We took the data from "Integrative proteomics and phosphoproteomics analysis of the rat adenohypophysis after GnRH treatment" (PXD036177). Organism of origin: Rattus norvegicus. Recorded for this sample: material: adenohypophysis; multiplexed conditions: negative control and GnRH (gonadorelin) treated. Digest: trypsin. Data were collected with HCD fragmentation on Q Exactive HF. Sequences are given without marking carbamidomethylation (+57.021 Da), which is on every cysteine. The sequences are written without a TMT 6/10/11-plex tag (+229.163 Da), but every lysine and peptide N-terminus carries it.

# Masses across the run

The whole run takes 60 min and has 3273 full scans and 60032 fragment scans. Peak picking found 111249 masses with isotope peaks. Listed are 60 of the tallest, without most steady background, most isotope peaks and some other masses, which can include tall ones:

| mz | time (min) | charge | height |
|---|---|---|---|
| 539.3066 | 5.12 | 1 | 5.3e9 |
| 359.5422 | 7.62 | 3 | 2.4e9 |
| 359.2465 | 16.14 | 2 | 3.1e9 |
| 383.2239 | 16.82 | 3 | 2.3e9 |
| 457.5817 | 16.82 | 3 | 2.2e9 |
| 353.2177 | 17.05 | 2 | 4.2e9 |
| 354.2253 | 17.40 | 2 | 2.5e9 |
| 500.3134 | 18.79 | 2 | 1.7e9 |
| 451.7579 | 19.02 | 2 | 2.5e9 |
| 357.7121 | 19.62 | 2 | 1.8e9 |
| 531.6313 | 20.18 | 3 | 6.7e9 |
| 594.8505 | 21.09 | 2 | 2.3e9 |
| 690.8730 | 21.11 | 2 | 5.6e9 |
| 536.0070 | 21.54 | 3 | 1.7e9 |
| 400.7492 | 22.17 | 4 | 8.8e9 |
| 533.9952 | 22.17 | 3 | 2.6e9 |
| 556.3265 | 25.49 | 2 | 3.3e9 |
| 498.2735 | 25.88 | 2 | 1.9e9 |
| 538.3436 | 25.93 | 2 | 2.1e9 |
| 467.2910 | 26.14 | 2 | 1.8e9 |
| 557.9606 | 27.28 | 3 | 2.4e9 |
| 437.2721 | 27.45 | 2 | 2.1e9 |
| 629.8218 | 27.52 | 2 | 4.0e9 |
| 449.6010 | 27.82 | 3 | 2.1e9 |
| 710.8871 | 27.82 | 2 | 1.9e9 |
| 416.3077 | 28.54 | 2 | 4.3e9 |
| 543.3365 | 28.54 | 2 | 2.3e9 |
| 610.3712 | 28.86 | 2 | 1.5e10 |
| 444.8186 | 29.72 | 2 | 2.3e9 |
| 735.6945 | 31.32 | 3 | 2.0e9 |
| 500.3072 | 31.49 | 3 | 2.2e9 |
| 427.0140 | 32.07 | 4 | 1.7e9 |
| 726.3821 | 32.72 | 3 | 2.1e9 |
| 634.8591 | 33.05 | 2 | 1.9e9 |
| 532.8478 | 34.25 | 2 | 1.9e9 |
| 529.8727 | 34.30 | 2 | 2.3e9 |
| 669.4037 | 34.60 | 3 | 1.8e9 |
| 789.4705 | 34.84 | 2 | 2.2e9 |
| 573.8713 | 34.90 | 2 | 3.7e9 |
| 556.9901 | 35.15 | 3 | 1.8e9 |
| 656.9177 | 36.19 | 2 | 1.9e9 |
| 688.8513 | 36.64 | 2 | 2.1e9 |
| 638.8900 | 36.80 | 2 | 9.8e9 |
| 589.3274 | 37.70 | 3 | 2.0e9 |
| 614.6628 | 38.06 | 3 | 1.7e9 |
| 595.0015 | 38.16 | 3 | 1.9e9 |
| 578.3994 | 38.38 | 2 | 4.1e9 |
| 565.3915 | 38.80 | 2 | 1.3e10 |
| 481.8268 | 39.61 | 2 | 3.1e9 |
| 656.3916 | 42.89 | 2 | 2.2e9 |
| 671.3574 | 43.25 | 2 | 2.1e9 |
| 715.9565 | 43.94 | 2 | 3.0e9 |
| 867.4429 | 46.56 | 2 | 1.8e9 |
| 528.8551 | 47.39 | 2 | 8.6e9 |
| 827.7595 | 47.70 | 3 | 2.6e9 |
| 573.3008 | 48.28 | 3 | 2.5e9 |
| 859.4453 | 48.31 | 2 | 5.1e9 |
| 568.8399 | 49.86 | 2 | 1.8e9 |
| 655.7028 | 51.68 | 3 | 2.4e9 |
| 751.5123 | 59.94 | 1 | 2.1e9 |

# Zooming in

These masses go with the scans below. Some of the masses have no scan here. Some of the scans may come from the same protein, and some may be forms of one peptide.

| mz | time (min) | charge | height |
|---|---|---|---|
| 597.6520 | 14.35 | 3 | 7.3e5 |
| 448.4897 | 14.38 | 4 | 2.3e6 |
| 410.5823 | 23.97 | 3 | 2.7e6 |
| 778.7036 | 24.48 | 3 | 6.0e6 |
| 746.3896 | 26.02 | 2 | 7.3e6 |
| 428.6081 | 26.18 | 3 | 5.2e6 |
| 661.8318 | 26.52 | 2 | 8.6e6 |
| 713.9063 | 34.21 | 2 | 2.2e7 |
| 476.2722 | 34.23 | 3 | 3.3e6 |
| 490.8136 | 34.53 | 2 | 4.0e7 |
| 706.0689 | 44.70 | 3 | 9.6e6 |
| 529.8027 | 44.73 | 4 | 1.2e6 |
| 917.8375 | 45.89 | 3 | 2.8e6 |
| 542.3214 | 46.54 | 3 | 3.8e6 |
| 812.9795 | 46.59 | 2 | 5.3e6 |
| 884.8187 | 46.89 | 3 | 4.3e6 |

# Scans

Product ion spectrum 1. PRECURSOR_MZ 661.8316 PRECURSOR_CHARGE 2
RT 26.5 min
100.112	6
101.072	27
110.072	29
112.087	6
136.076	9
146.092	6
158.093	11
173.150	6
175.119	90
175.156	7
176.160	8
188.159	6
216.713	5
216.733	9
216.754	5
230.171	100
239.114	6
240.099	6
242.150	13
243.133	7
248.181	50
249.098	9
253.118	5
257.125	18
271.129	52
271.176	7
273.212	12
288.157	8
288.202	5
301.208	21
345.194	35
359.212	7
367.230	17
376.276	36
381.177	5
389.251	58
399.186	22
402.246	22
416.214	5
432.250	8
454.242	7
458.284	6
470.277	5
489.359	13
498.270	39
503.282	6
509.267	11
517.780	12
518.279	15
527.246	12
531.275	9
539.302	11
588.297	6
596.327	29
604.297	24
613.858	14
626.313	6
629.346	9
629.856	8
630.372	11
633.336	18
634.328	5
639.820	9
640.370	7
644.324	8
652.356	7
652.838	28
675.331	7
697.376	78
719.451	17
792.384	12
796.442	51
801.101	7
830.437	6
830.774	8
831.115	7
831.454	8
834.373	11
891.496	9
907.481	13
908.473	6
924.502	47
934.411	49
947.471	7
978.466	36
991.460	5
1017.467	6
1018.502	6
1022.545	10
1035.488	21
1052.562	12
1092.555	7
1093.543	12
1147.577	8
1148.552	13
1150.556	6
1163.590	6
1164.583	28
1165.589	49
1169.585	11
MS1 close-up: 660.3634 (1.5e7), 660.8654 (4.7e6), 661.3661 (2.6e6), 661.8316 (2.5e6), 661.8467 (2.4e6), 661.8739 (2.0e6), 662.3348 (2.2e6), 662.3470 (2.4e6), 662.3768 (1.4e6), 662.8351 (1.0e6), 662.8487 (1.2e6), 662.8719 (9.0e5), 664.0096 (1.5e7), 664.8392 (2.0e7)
Marked peaks: 175.119 [y1], 288.202 [y2], 389.251 [y3], 792.384 [y8], 978.466 [y9], 345.194 [b1], 531.275 [b2], 588.297 [b3], 675.331 [b4], 934.411 [b7], 1148.552 [b9], 158.093 [y1-NH3], 271.176 [y2-NH3], 503.282 [a2], 112.087 [imm(R-NH3)], 230.171 [tag ion]
Hits:
1. DWGSGSDTLR (confidence 99%)
Source protein: Calcium-transporting ATPase (Atp2a3, A0ABK0LLV9)
Probable co-eluting peptide: AMGDTEIK [z=2] - 376.276 [y1], 432.250 [b2], 489.359 [y2], 604.297 [b4], 719.451 [y4], 891.496 [y6], 947.471 [b7], 1022.545 [y7]

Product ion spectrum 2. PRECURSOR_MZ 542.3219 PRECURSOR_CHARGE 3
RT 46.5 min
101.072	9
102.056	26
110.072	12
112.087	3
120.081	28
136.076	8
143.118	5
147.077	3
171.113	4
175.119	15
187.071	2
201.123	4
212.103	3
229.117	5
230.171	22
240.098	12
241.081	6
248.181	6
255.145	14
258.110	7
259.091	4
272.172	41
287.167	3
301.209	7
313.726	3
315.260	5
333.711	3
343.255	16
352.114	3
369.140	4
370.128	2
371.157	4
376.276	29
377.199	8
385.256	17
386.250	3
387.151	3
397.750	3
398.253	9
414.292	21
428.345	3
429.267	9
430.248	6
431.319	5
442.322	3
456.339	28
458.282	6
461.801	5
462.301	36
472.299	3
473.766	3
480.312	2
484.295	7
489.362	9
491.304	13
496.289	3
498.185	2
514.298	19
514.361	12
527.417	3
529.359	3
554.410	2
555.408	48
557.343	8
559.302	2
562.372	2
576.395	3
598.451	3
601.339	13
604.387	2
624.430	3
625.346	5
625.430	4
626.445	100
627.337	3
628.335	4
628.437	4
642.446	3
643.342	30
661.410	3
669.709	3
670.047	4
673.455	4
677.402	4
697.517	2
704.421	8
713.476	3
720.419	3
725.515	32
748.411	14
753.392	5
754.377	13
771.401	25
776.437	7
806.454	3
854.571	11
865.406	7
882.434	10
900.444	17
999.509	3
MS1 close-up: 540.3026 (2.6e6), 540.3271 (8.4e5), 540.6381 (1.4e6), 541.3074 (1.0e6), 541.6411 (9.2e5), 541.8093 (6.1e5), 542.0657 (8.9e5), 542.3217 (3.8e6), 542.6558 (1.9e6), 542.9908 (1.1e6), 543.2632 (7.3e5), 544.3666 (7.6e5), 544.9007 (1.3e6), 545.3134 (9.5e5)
Marked peaks: 175.119 [y1], 272.172 [y2], 385.256 [y3], 514.298 [y4], 643.342 [y5], 771.401 [y6], 900.444 [y7], 999.509 [y8], 343.255 [b1], 456.339 [b2], 555.408 [b3], 626.445 [b4], 725.515 [b5], 255.145 [y2-NH3], 496.289 [y4-H2O], 753.392 [y6-H2O], 754.377 [y6-NH3], 377.199 [y6-H2O^2], 882.434 [y7-H2O], 315.260 [a1], 428.345 [a2], 527.417 [a3], 598.451 [a4], 697.517 [a5], 143.118 [internal VA-CO], 171.113 [internal VA], 201.123 [internal VE-CO], 229.117 [internal VE], 240.098 [internal EQ-H2O], 241.081 [internal EE-H2O], 258.110 [internal EQ], 259.091 [internal EE], 369.140 [internal EQE-H2O], 387.151 [internal EQE], 101.072 [imm(Q)], 102.056 [imm(E)], 112.087 [imm(R-NH3)], 230.171 [tag ion]
Hits:
1. LIVAVEQEEIPR (confidence 99%)
Source protein: L-2-hydroxyglutarate dehydrogenase, mitochondrial (L2hgdh, D3ZVS2)

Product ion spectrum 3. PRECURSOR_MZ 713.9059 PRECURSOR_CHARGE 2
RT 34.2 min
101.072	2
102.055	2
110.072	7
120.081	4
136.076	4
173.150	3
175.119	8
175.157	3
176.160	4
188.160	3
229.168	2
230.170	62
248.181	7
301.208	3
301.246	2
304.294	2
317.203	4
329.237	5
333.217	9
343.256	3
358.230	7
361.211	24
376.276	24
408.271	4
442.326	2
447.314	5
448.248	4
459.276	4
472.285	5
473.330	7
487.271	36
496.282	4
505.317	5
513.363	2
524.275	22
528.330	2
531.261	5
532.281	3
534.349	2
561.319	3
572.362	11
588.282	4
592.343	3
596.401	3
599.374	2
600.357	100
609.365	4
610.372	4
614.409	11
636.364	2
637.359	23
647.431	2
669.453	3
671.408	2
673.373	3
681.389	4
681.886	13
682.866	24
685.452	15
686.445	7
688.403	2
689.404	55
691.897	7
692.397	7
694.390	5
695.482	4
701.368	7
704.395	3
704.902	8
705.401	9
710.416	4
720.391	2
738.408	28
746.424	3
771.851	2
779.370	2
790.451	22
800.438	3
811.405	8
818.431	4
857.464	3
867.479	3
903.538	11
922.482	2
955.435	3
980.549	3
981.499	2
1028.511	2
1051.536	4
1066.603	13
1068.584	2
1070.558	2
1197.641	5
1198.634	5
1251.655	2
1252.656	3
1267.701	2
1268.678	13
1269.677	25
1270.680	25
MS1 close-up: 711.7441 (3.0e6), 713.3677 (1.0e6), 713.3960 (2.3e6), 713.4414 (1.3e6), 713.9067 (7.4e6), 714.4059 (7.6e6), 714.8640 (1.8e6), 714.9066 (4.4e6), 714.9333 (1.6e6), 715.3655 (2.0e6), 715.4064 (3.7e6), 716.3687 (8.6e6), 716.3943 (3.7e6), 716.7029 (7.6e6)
Marked peaks: 376.276 [y1], 505.317 [y2], 689.404 [y4], 790.451 [y5], 903.538 [y6], 1066.603 [y7], 361.211 [b1], 524.275 [b2], 637.359 [b3], 738.408 [b4], 1051.536 [b7], 720.391 [b4-H2O], 333.217 [a1], 496.282 [a2], 609.365 [a3], 710.416 [a4], 704.902 [precursor-H2O^2], 102.055 [imm(E)], 136.076 [imm(Y)], 230.170 [tag ion], 705.401 [precursor-H2O^2 iso1]
Hits:
1. MYLTPSEK (confidence 99%)
Source protein: Cytoplasmic FMR1-interacting protein (Cyfip1, A0ABK0LKV3)

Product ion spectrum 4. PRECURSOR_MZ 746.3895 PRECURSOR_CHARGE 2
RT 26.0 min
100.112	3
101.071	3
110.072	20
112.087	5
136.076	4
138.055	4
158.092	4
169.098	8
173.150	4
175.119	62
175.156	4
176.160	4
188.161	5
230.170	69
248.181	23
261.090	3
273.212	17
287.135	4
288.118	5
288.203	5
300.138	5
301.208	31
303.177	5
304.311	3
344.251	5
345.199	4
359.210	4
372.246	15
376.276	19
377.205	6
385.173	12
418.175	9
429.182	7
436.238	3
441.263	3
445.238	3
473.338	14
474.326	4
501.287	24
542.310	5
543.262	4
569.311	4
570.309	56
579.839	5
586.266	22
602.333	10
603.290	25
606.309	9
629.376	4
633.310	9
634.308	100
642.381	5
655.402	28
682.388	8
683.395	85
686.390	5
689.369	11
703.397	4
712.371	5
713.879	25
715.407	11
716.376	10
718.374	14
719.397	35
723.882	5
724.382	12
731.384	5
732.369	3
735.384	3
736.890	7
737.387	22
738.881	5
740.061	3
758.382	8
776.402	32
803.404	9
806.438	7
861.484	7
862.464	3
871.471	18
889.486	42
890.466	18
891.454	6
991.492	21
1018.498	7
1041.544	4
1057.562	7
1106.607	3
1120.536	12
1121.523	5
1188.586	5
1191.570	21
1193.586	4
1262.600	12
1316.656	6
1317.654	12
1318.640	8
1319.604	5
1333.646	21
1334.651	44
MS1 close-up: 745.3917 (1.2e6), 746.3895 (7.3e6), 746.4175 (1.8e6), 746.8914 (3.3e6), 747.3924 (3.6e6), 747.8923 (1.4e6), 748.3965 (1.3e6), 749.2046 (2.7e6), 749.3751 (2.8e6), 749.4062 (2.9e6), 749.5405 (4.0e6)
Marked peaks: 175.119 [y1], 603.290 [y5], 716.376 [y6], 803.404 [y7], 991.492 [y9], 1120.536 [y10], 1191.570 [y11], 301.208 [b1], 372.246 [b2], 501.287 [b3], 602.333 [b4], 689.369 [b5], 776.402 [b6], 889.486 [b7], 1057.562 [b9], 1317.654 [b11], 158.092 [y1-NH3], 287.135 [y2-NH3], 418.175 [y3-NH3], 586.266 [y5-NH3], 758.382 [b6-H2O], 871.471 [b7-H2O], 273.212 [a1], 344.251 [a2], 861.484 [a7], 737.387 [precursor-H2O^2], 300.138 [internal PAM], 429.182 [internal PAME], 112.087 [imm(R-NH3)], 230.170 [tag ion]
Hits:
1. AAETSSIPAMER (confidence 99%)
Source protein: Acyl-CoA dehydrogenase family, member 10 (Acad10, A0ABZ3NNP8)

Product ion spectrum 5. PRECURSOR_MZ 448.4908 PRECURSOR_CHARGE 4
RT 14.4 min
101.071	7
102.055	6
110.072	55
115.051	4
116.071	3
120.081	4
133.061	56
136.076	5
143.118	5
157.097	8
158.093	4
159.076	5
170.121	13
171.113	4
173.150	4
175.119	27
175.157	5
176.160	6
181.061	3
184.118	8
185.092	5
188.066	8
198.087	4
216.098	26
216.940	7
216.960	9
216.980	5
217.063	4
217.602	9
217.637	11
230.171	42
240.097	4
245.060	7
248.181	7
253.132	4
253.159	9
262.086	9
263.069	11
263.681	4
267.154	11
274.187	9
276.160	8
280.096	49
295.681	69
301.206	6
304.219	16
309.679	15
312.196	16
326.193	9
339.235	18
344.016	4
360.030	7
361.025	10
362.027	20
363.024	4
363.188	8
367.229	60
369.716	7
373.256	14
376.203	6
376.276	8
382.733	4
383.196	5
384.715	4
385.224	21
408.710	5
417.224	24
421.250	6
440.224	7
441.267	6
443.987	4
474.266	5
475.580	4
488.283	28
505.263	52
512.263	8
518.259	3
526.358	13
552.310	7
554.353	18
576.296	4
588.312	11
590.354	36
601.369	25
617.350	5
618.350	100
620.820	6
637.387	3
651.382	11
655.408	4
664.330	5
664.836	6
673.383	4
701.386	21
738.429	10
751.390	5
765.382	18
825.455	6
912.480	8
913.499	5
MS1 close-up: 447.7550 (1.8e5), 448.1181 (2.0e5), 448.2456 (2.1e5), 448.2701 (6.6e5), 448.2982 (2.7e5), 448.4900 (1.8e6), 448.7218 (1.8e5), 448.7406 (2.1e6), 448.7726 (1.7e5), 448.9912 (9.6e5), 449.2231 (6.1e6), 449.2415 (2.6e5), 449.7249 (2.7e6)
Marked peaks: 175.119 [y1], 274.187 [y2], 373.256 [y3], 488.283 [y4], 601.369 [y5], 738.429 [y6], 369.716 [y6^2], 825.455 [y7], 912.480 [y8], 620.820 [y11^2], 664.330 [y12^2], 475.580 [y13^3], 367.229 [b1], 184.118 [b1^2], 276.160 [b3^2], 751.390 [b5], 376.203 [b5^2], 440.224 [b6^2], 158.093 [y1-NH3], 512.263 [y9-NH3^2], 576.296 [y10-H2O^2], 267.154 [b3-H2O^2], 518.259 [b8-H2O^2], 339.235 [a1], 443.987 [precursor-H2O^4], 101.071 [imm(Q)], 102.055 [imm(E)], 110.072 [imm(H)], 230.171 [tag ion], 664.836 [y12^2 iso1]
Hits:
1. HPSAEQSSHIDVVR (confidence 99%)
Source protein: Vir like m6A methyltransferase associated (Virma, D3ZKC9)

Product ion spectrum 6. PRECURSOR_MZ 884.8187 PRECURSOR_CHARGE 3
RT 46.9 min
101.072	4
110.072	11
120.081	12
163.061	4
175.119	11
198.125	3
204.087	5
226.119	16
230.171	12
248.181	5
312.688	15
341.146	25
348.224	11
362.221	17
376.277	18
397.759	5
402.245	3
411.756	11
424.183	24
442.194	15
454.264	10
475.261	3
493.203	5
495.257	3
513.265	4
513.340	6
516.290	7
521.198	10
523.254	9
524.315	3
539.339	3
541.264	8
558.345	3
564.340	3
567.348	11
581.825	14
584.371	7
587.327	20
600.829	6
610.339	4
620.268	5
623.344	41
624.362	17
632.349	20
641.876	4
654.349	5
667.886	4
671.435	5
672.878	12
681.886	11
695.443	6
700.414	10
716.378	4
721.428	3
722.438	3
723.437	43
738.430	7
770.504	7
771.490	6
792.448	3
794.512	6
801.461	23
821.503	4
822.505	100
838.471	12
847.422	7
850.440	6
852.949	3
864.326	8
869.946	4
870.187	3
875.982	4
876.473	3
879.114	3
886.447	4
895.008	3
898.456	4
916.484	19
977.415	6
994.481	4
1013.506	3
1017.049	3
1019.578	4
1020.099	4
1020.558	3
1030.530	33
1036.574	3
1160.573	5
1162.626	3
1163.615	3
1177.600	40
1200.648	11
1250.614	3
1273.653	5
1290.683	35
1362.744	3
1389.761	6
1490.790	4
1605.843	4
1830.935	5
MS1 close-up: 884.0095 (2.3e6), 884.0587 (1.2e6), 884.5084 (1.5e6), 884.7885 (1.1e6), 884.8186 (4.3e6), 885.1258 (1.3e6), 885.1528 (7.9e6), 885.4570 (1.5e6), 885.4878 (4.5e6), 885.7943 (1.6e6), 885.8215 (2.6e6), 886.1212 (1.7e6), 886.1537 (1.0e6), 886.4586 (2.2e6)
Marked peaks: 175.119 [y1], 402.245 [y3], 516.290 [y4], 587.327 [y5], 700.414 [y6], 801.461 [y7], 916.484 [y8], 1030.530 [y9], 1177.600 [y10], 1290.683 [y11], 1389.761 [y12], 1490.790 [y13], 1605.843 [y14], 1830.935 [y16], 454.264 [b2], 567.348 [b3], 624.362 [b4], 312.688 [b4^2], 723.437 [b5], 362.221 [b5^2], 822.505 [b6], 411.756 [b6^2], 524.315 [b8^2], 581.825 [b9^2], 632.349 [b10^2], 1362.744 [b11], 681.886 [b11^2], 738.430 [b12^2], 1013.506 [y9-NH3], 1160.573 [y10-NH3], 1273.653 [y11-NH3], 623.344 [b10-H2O^2], 672.878 [b11-H2O^2], 695.443 [a5], 794.512 [a6], 198.125 [internal PQ-CO], 226.119 [internal PQ], 341.146 [internal PQD], 442.194 [internal PQDT], 541.264 [internal PQDTV], 654.349 [internal PQDTVL], 101.072 [imm(Q)], 110.072 [imm(H)], 120.081 [imm(F)], 230.171 [tag ion]
Hits:
1. SHIGVVPQDTVLFNDTIANNIR (confidence 99%)
Source protein: ATP-binding cassette sub-family B member 6 (Abcb6, O70595)

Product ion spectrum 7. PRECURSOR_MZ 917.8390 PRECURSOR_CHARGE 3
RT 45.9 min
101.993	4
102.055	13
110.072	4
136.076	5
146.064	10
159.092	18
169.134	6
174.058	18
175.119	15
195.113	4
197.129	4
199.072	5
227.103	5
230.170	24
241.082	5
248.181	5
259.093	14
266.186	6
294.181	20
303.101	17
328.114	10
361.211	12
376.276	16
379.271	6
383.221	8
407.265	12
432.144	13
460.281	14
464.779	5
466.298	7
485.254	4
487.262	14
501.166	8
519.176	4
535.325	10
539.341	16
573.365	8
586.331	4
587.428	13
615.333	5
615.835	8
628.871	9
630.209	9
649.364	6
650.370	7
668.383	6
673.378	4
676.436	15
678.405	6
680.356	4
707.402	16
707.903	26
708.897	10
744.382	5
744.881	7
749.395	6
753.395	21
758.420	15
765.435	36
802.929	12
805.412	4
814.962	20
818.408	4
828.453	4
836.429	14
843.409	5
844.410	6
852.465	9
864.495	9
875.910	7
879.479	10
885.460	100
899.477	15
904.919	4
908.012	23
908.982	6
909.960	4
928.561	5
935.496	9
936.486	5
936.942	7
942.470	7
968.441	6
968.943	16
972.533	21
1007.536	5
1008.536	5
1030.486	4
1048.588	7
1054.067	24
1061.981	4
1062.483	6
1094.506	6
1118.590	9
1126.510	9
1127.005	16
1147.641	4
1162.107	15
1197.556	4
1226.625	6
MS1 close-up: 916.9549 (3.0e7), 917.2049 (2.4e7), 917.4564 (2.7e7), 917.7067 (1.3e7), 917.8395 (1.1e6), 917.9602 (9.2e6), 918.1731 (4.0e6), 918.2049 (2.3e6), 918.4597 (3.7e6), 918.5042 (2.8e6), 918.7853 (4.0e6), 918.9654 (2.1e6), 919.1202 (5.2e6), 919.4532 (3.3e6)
Marked peaks: 175.119 [y1], 487.262 [y4], 586.331 [y5], 749.395 [y6], 836.429 [y7], 935.496 [y8], 1048.588 [y9], 1147.641 [y10], 466.298 [b2], 676.436 [b4], 753.395 [b13^2], 802.929 [b14^2], 852.465 [b15^2], 102.055 [imm(E)], 110.072 [imm(H)], 136.076 [imm(Y)], 230.170 [tag ion]
Hits:
1. VHPIPLESGGSSDVVLVSYVPSQR (confidence 90%)
Source protein: SH2B adapter protein 1 (Sh2b1, Q62985)
Probable co-eluting peptide: KPEDWDEEM[Oxidation]DGEWEPPVIQNPEYK [z=4] - 376.276 [y1], 539.341 [y2], 668.383 [y3], 765.435 [y4], 879.479 [y5], 1007.536 [y6]

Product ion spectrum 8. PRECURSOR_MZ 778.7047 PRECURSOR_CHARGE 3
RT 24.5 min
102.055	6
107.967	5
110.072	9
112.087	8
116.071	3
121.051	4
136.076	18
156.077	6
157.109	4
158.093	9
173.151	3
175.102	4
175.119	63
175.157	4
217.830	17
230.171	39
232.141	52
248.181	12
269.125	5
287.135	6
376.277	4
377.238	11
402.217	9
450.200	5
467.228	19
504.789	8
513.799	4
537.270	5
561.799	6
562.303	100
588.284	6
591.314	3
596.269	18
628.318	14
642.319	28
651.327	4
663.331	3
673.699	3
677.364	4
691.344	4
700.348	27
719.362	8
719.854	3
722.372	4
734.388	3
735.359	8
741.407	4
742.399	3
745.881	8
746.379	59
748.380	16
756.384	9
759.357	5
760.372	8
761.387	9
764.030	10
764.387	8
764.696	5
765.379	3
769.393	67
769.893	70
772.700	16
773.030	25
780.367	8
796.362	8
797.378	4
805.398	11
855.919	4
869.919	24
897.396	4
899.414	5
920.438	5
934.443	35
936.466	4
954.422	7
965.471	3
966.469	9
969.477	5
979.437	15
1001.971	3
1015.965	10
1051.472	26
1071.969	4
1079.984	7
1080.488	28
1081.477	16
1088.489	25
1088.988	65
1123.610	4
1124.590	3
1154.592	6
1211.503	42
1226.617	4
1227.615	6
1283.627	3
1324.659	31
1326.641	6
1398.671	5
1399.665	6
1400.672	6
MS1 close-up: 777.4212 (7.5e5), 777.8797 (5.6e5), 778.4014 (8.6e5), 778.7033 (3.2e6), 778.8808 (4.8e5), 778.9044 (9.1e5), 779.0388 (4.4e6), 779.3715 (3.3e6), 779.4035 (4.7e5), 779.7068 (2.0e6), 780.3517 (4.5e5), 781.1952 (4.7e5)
Marked peaks: 175.119 [y1], 467.228 [y3], 596.269 [y4], 897.396 [y7], 954.422 [y8], 1051.472 [y9], 1211.503 [y10], 899.414 [y13^2], 979.437 [y14^2], 377.238 [b1], 537.270 [b2], 504.789 [b4^2], 1123.610 [b5], 562.303 [b5^2], 1283.627 [b6], 642.319 [b6^2], 719.362 [b8^2], 805.398 [b10^2], 869.919 [b11^2], 934.443 [b12^2], 1015.965 [b13^2], 1080.488 [b14^2], 157.109 [y1-H2O], 158.093 [y1-NH3], 287.135 [y2-NH3], 450.200 [y3-NH3], 1071.969 [b14-NH3^2], 772.700 [precursor-H2O^3], 773.030 [precursor-NH3^3], 102.055 [imm(E)], 112.087 [imm(R-NH3)], 136.076 [imm(Y)], 230.171 [tag ion]
Hits:
1. FCNKDCPGTAEEYER (confidence 99%)
Source protein: a variant or close relative of Cytoplasmic FMR1-interacting protein (Cyfip1, A0ABK0LKV3)

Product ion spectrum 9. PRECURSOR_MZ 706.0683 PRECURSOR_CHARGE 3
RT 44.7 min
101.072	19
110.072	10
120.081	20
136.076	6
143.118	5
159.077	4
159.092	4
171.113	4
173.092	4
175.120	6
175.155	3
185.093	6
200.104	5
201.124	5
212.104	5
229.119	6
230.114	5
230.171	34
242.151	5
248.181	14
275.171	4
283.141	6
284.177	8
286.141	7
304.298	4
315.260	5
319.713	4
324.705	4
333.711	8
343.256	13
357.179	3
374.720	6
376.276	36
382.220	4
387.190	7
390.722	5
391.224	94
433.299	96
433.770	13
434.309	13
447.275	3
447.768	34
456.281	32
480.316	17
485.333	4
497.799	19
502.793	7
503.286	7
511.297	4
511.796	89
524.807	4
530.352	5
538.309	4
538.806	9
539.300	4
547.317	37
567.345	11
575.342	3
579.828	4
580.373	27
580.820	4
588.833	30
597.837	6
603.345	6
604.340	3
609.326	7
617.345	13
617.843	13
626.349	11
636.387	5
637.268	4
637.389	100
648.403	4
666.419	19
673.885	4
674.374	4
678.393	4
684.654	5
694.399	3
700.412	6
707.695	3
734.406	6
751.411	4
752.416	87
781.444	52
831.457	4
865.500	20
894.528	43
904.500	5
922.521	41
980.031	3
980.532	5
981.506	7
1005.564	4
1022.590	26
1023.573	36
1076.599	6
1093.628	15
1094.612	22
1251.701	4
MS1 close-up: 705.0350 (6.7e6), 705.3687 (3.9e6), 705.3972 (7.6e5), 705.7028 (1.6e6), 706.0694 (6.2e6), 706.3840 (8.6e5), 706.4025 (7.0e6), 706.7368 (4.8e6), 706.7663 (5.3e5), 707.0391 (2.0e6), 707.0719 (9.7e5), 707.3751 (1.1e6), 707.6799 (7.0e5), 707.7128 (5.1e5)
Marked peaks: 376.276 [y1], 433.299 [y2], 580.373 [y3], 637.389 [y4], 752.416 [y5], 865.500 [y6], 922.521 [y7], 1023.573 [y8], 1094.612 [y9], 343.256 [b1], 480.316 [b2], 567.345 [b3], 284.177 [b3^2], 666.419 [b4], 333.711 [b4^2], 781.444 [b5], 391.224 [b5^2], 894.528 [b6], 447.768 [b6^2], 1022.590 [b7], 511.796 [b7^2], 1093.628 [b8], 547.317 [b8^2], 597.837 [b9^2], 1251.701 [b10], 626.349 [b10^2], 734.406 [y5-H2O], 904.500 [y7-H2O], 539.300 [y9-NH3^2], 275.171 [b3-H2O^2], 648.403 [b4-H2O], 324.705 [b4-H2O^2], 382.220 [b5-H2O^2], 1005.564 [b7-NH3], 502.793 [b7-H2O^2], 503.286 [b7-NH3^2], 1076.599 [b8-NH3], 538.309 [b8-H2O^2], 538.806 [b8-NH3^2], 588.833 [b9-H2O^2], 617.345 [b10-H2O^2], 617.843 [b10-NH3^2], 673.885 [b11-H2O^2], 674.374 [b11-NH3^2], 315.260 [a1], 143.118 [internal GL-CO], 159.077 [internal TG], 171.113 [internal GL], 173.092 [internal AT], 200.104 [internal QA], 201.124 [internal DL-CO], 212.104 [internal ATG-H2O], 229.119 [internal DL], 230.114 [internal ATG], 242.151 [internal LQ], 286.141 [internal GLD], 357.179 [internal DLQ], 387.190 [internal TGLD], 101.072 [imm(Q)], 110.072 [imm(H)], 120.081 [imm(F)], 230.171 [tag ion]
Hits:
1. IHSVDLQATGLDGFGK (confidence 99%)
Source protein: Acyl-CoA dehydrogenase family, member 10 (Acad10, A0ABZ3NNP8)

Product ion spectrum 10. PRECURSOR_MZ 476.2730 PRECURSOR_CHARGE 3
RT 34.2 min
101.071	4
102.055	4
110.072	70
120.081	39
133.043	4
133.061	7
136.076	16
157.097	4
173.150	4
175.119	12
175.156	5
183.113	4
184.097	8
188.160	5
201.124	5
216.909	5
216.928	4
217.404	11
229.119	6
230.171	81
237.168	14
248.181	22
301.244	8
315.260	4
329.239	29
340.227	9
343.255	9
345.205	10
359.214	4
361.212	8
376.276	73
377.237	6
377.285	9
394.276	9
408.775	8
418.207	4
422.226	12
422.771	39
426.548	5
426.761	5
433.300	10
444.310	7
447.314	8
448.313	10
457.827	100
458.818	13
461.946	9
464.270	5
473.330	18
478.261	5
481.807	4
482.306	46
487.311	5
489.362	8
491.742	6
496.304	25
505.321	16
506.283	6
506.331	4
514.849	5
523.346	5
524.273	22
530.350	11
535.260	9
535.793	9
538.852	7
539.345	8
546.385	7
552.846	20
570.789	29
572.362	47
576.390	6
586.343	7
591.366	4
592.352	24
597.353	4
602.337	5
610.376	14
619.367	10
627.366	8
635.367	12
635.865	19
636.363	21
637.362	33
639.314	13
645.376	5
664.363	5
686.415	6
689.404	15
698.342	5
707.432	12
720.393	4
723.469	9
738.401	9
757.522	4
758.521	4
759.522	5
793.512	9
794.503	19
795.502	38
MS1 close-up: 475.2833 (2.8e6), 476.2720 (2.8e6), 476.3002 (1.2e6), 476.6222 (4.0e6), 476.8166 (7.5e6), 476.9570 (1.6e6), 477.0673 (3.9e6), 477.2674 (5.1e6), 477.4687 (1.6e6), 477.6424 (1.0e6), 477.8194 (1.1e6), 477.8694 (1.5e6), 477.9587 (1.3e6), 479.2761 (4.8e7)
The same neutral mass as scan 3, in a different charge state and at about the same time. Recurring here: that scan's b1, b2, b3, b4, y1, y2 and y4.
Marked peaks: 376.276 [y1], 505.321 [y2], 592.352 [y3], 689.404 [y4], 345.205 [y4^2], 361.212 [b1], 524.273 [b2], 637.362 [b3], 738.401 [b4], 487.311 [y2-H2O], 720.393 [b4-H2O], 102.055 [imm(E)], 136.076 [imm(Y)], 230.171 [tag ion]
Hits:
1. MYLTPSEK (confidence 99%)
Source protein: Cytoplasmic FMR1-interacting protein (Cyfip1, A0ABK0LKV3)

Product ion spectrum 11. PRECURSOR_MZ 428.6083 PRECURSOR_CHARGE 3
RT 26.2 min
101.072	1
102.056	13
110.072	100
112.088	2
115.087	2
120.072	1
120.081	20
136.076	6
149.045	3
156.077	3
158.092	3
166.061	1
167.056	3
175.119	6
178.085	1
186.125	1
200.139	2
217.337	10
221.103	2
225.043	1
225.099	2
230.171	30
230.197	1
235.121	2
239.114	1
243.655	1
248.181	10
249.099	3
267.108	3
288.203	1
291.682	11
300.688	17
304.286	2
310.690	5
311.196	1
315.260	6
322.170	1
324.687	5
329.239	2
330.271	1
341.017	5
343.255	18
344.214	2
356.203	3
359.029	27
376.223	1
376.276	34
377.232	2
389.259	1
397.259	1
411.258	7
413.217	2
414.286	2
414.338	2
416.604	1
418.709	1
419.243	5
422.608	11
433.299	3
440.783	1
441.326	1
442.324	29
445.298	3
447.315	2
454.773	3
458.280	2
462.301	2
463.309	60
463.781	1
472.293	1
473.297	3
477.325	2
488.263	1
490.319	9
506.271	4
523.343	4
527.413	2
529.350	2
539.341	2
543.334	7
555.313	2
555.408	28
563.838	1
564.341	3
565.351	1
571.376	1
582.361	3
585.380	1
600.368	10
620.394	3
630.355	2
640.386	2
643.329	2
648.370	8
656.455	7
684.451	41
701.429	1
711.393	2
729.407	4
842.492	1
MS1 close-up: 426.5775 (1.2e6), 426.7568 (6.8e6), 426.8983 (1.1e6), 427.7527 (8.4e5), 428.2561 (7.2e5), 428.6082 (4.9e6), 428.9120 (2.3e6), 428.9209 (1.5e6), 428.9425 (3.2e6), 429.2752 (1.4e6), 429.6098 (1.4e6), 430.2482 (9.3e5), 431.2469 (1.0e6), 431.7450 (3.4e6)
Marked peaks: 376.276 [y1], 463.309 [y2], 600.368 [y3], 300.688 [y3^2], 729.407 [y4], 842.492 [y5], 343.255 [b1], 442.324 [b2], 555.408 [b3], 684.451 [b4], 411.258 [b5^2], 454.773 [b6^2], 445.298 [y2-H2O], 582.361 [y3-H2O], 291.682 [y3-H2O^2], 711.393 [y4-H2O], 356.203 [y4-H2O^2], 315.260 [a1], 527.413 [a3], 656.455 [a4], 422.608 [precursor-H2O^3], 225.099 [internal HS], 239.114 [internal EH-CO], 249.099 [internal EH-H2O], 267.108 [internal EH], 102.056 [imm(E)], 110.072 [imm(H)], 230.171 [tag ion]
Hits:
1. LVLEHSK (confidence 99%)
Source protein: Vir like m6A methyltransferase associated (Virma, D3ZKC9)

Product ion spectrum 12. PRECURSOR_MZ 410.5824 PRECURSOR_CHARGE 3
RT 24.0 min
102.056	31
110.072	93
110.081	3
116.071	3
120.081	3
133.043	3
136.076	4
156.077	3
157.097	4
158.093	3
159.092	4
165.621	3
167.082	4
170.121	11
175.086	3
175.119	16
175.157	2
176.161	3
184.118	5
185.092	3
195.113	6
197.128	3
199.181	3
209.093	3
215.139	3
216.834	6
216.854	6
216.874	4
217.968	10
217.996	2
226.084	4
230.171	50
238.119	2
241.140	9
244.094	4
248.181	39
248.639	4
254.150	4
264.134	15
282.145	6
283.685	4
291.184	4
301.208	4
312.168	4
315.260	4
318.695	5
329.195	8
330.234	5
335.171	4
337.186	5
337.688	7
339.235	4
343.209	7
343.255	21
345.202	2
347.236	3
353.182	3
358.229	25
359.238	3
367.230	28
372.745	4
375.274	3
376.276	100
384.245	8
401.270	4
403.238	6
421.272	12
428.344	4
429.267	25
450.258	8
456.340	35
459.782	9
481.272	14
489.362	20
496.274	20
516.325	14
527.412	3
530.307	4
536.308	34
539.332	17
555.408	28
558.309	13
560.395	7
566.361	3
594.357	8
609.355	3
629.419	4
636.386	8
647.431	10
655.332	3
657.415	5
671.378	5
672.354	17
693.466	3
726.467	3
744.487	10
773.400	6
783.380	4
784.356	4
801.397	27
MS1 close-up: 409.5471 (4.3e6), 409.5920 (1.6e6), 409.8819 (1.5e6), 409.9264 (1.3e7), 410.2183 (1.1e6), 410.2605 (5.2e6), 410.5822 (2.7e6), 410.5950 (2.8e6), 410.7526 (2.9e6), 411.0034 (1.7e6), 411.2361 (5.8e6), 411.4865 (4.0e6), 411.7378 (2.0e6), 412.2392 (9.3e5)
Marked peaks: 175.119 [y1], 329.195 [y3], 539.332 [y5], 636.386 [y6], 318.695 [y6^2], 367.230 [b1], 184.118 [b1^2], 481.272 [b2], 241.140 [b2^2], 594.357 [b3], 158.093 [y1-NH3], 312.168 [y3-NH3], 339.235 [a1], 566.361 [a3], 110.072 [imm(H)], 230.171 [tag ion]
Hits:
1. HNLPPLPGR (confidence 99%)
Source protein: Telomerase protein component 1 (Tep1, O08653)
Probable co-eluting peptide: QAENEPPSALK [z=4] - 376.276 [y1], 429.267 [b2], 489.362 [y2], 558.309 [b3], 560.395 [y3], 647.431 [y4], 672.354 [b4], 744.487 [y5], 801.397 [b5]

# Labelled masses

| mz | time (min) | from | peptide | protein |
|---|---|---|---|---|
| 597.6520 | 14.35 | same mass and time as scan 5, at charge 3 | HPSAEQSSHIDVVR | Virma |
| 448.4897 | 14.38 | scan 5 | HPSAEQSSHIDVVR | Virma |
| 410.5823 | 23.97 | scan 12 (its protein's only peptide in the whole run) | HNLPPLPGR | Tep1 (rests on one peptide) |
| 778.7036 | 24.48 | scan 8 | FCNKDCPGTAEEYER | a variant or close relative of Cyfip1 |
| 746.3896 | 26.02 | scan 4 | AAETSSIPAMER | Acad10 |
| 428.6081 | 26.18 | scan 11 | LVLEHSK | Virma |
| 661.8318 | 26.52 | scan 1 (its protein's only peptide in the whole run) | DWGSGSDTLR | Atp2a3 (rests on one peptide) |
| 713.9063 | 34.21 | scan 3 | MYLTPSEK | Cyfip1 |
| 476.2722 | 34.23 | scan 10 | MYLTPSEK | Cyfip1 |
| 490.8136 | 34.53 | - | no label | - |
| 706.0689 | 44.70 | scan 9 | IHSVDLQATGLDGFGK | Acad10 |
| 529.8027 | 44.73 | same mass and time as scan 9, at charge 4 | IHSVDLQATGLDGFGK | Acad10 |
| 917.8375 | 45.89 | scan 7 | VHPIPLESGGSSDVVLVSYVPSQR | Sh2b1 |
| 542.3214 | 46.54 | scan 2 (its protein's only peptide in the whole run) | LIVAVEQEEIPR | L2hgdh (rests on one peptide) |
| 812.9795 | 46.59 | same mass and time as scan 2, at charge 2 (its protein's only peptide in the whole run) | LIVAVEQEEIPR | L2hgdh (rests on one peptide) |
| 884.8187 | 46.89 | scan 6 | SHIGVVPQDTVLFNDTIANNIR | Abcb6 |

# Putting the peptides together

- Scans 3, 8 and 10: 2 peptides of Cytoplasmic FMR1-interacting protein (Cyfip1, A0ABK0LKV3) or of its close relatives.
- Scans 4 and 9: 2 peptides of Acyl-CoA dehydrogenase family, member 10 (Acad10, A0ABZ3NNP8). These scans cover residues 398-413 and 431-442 of its 1100 residues.
- Scans 5 and 11: 2 peptides of Vir like m6A methyltransferase associated (Virma, D3ZKC9). These scans cover residues 143-156 and 1584-1590 of its 1931 residues.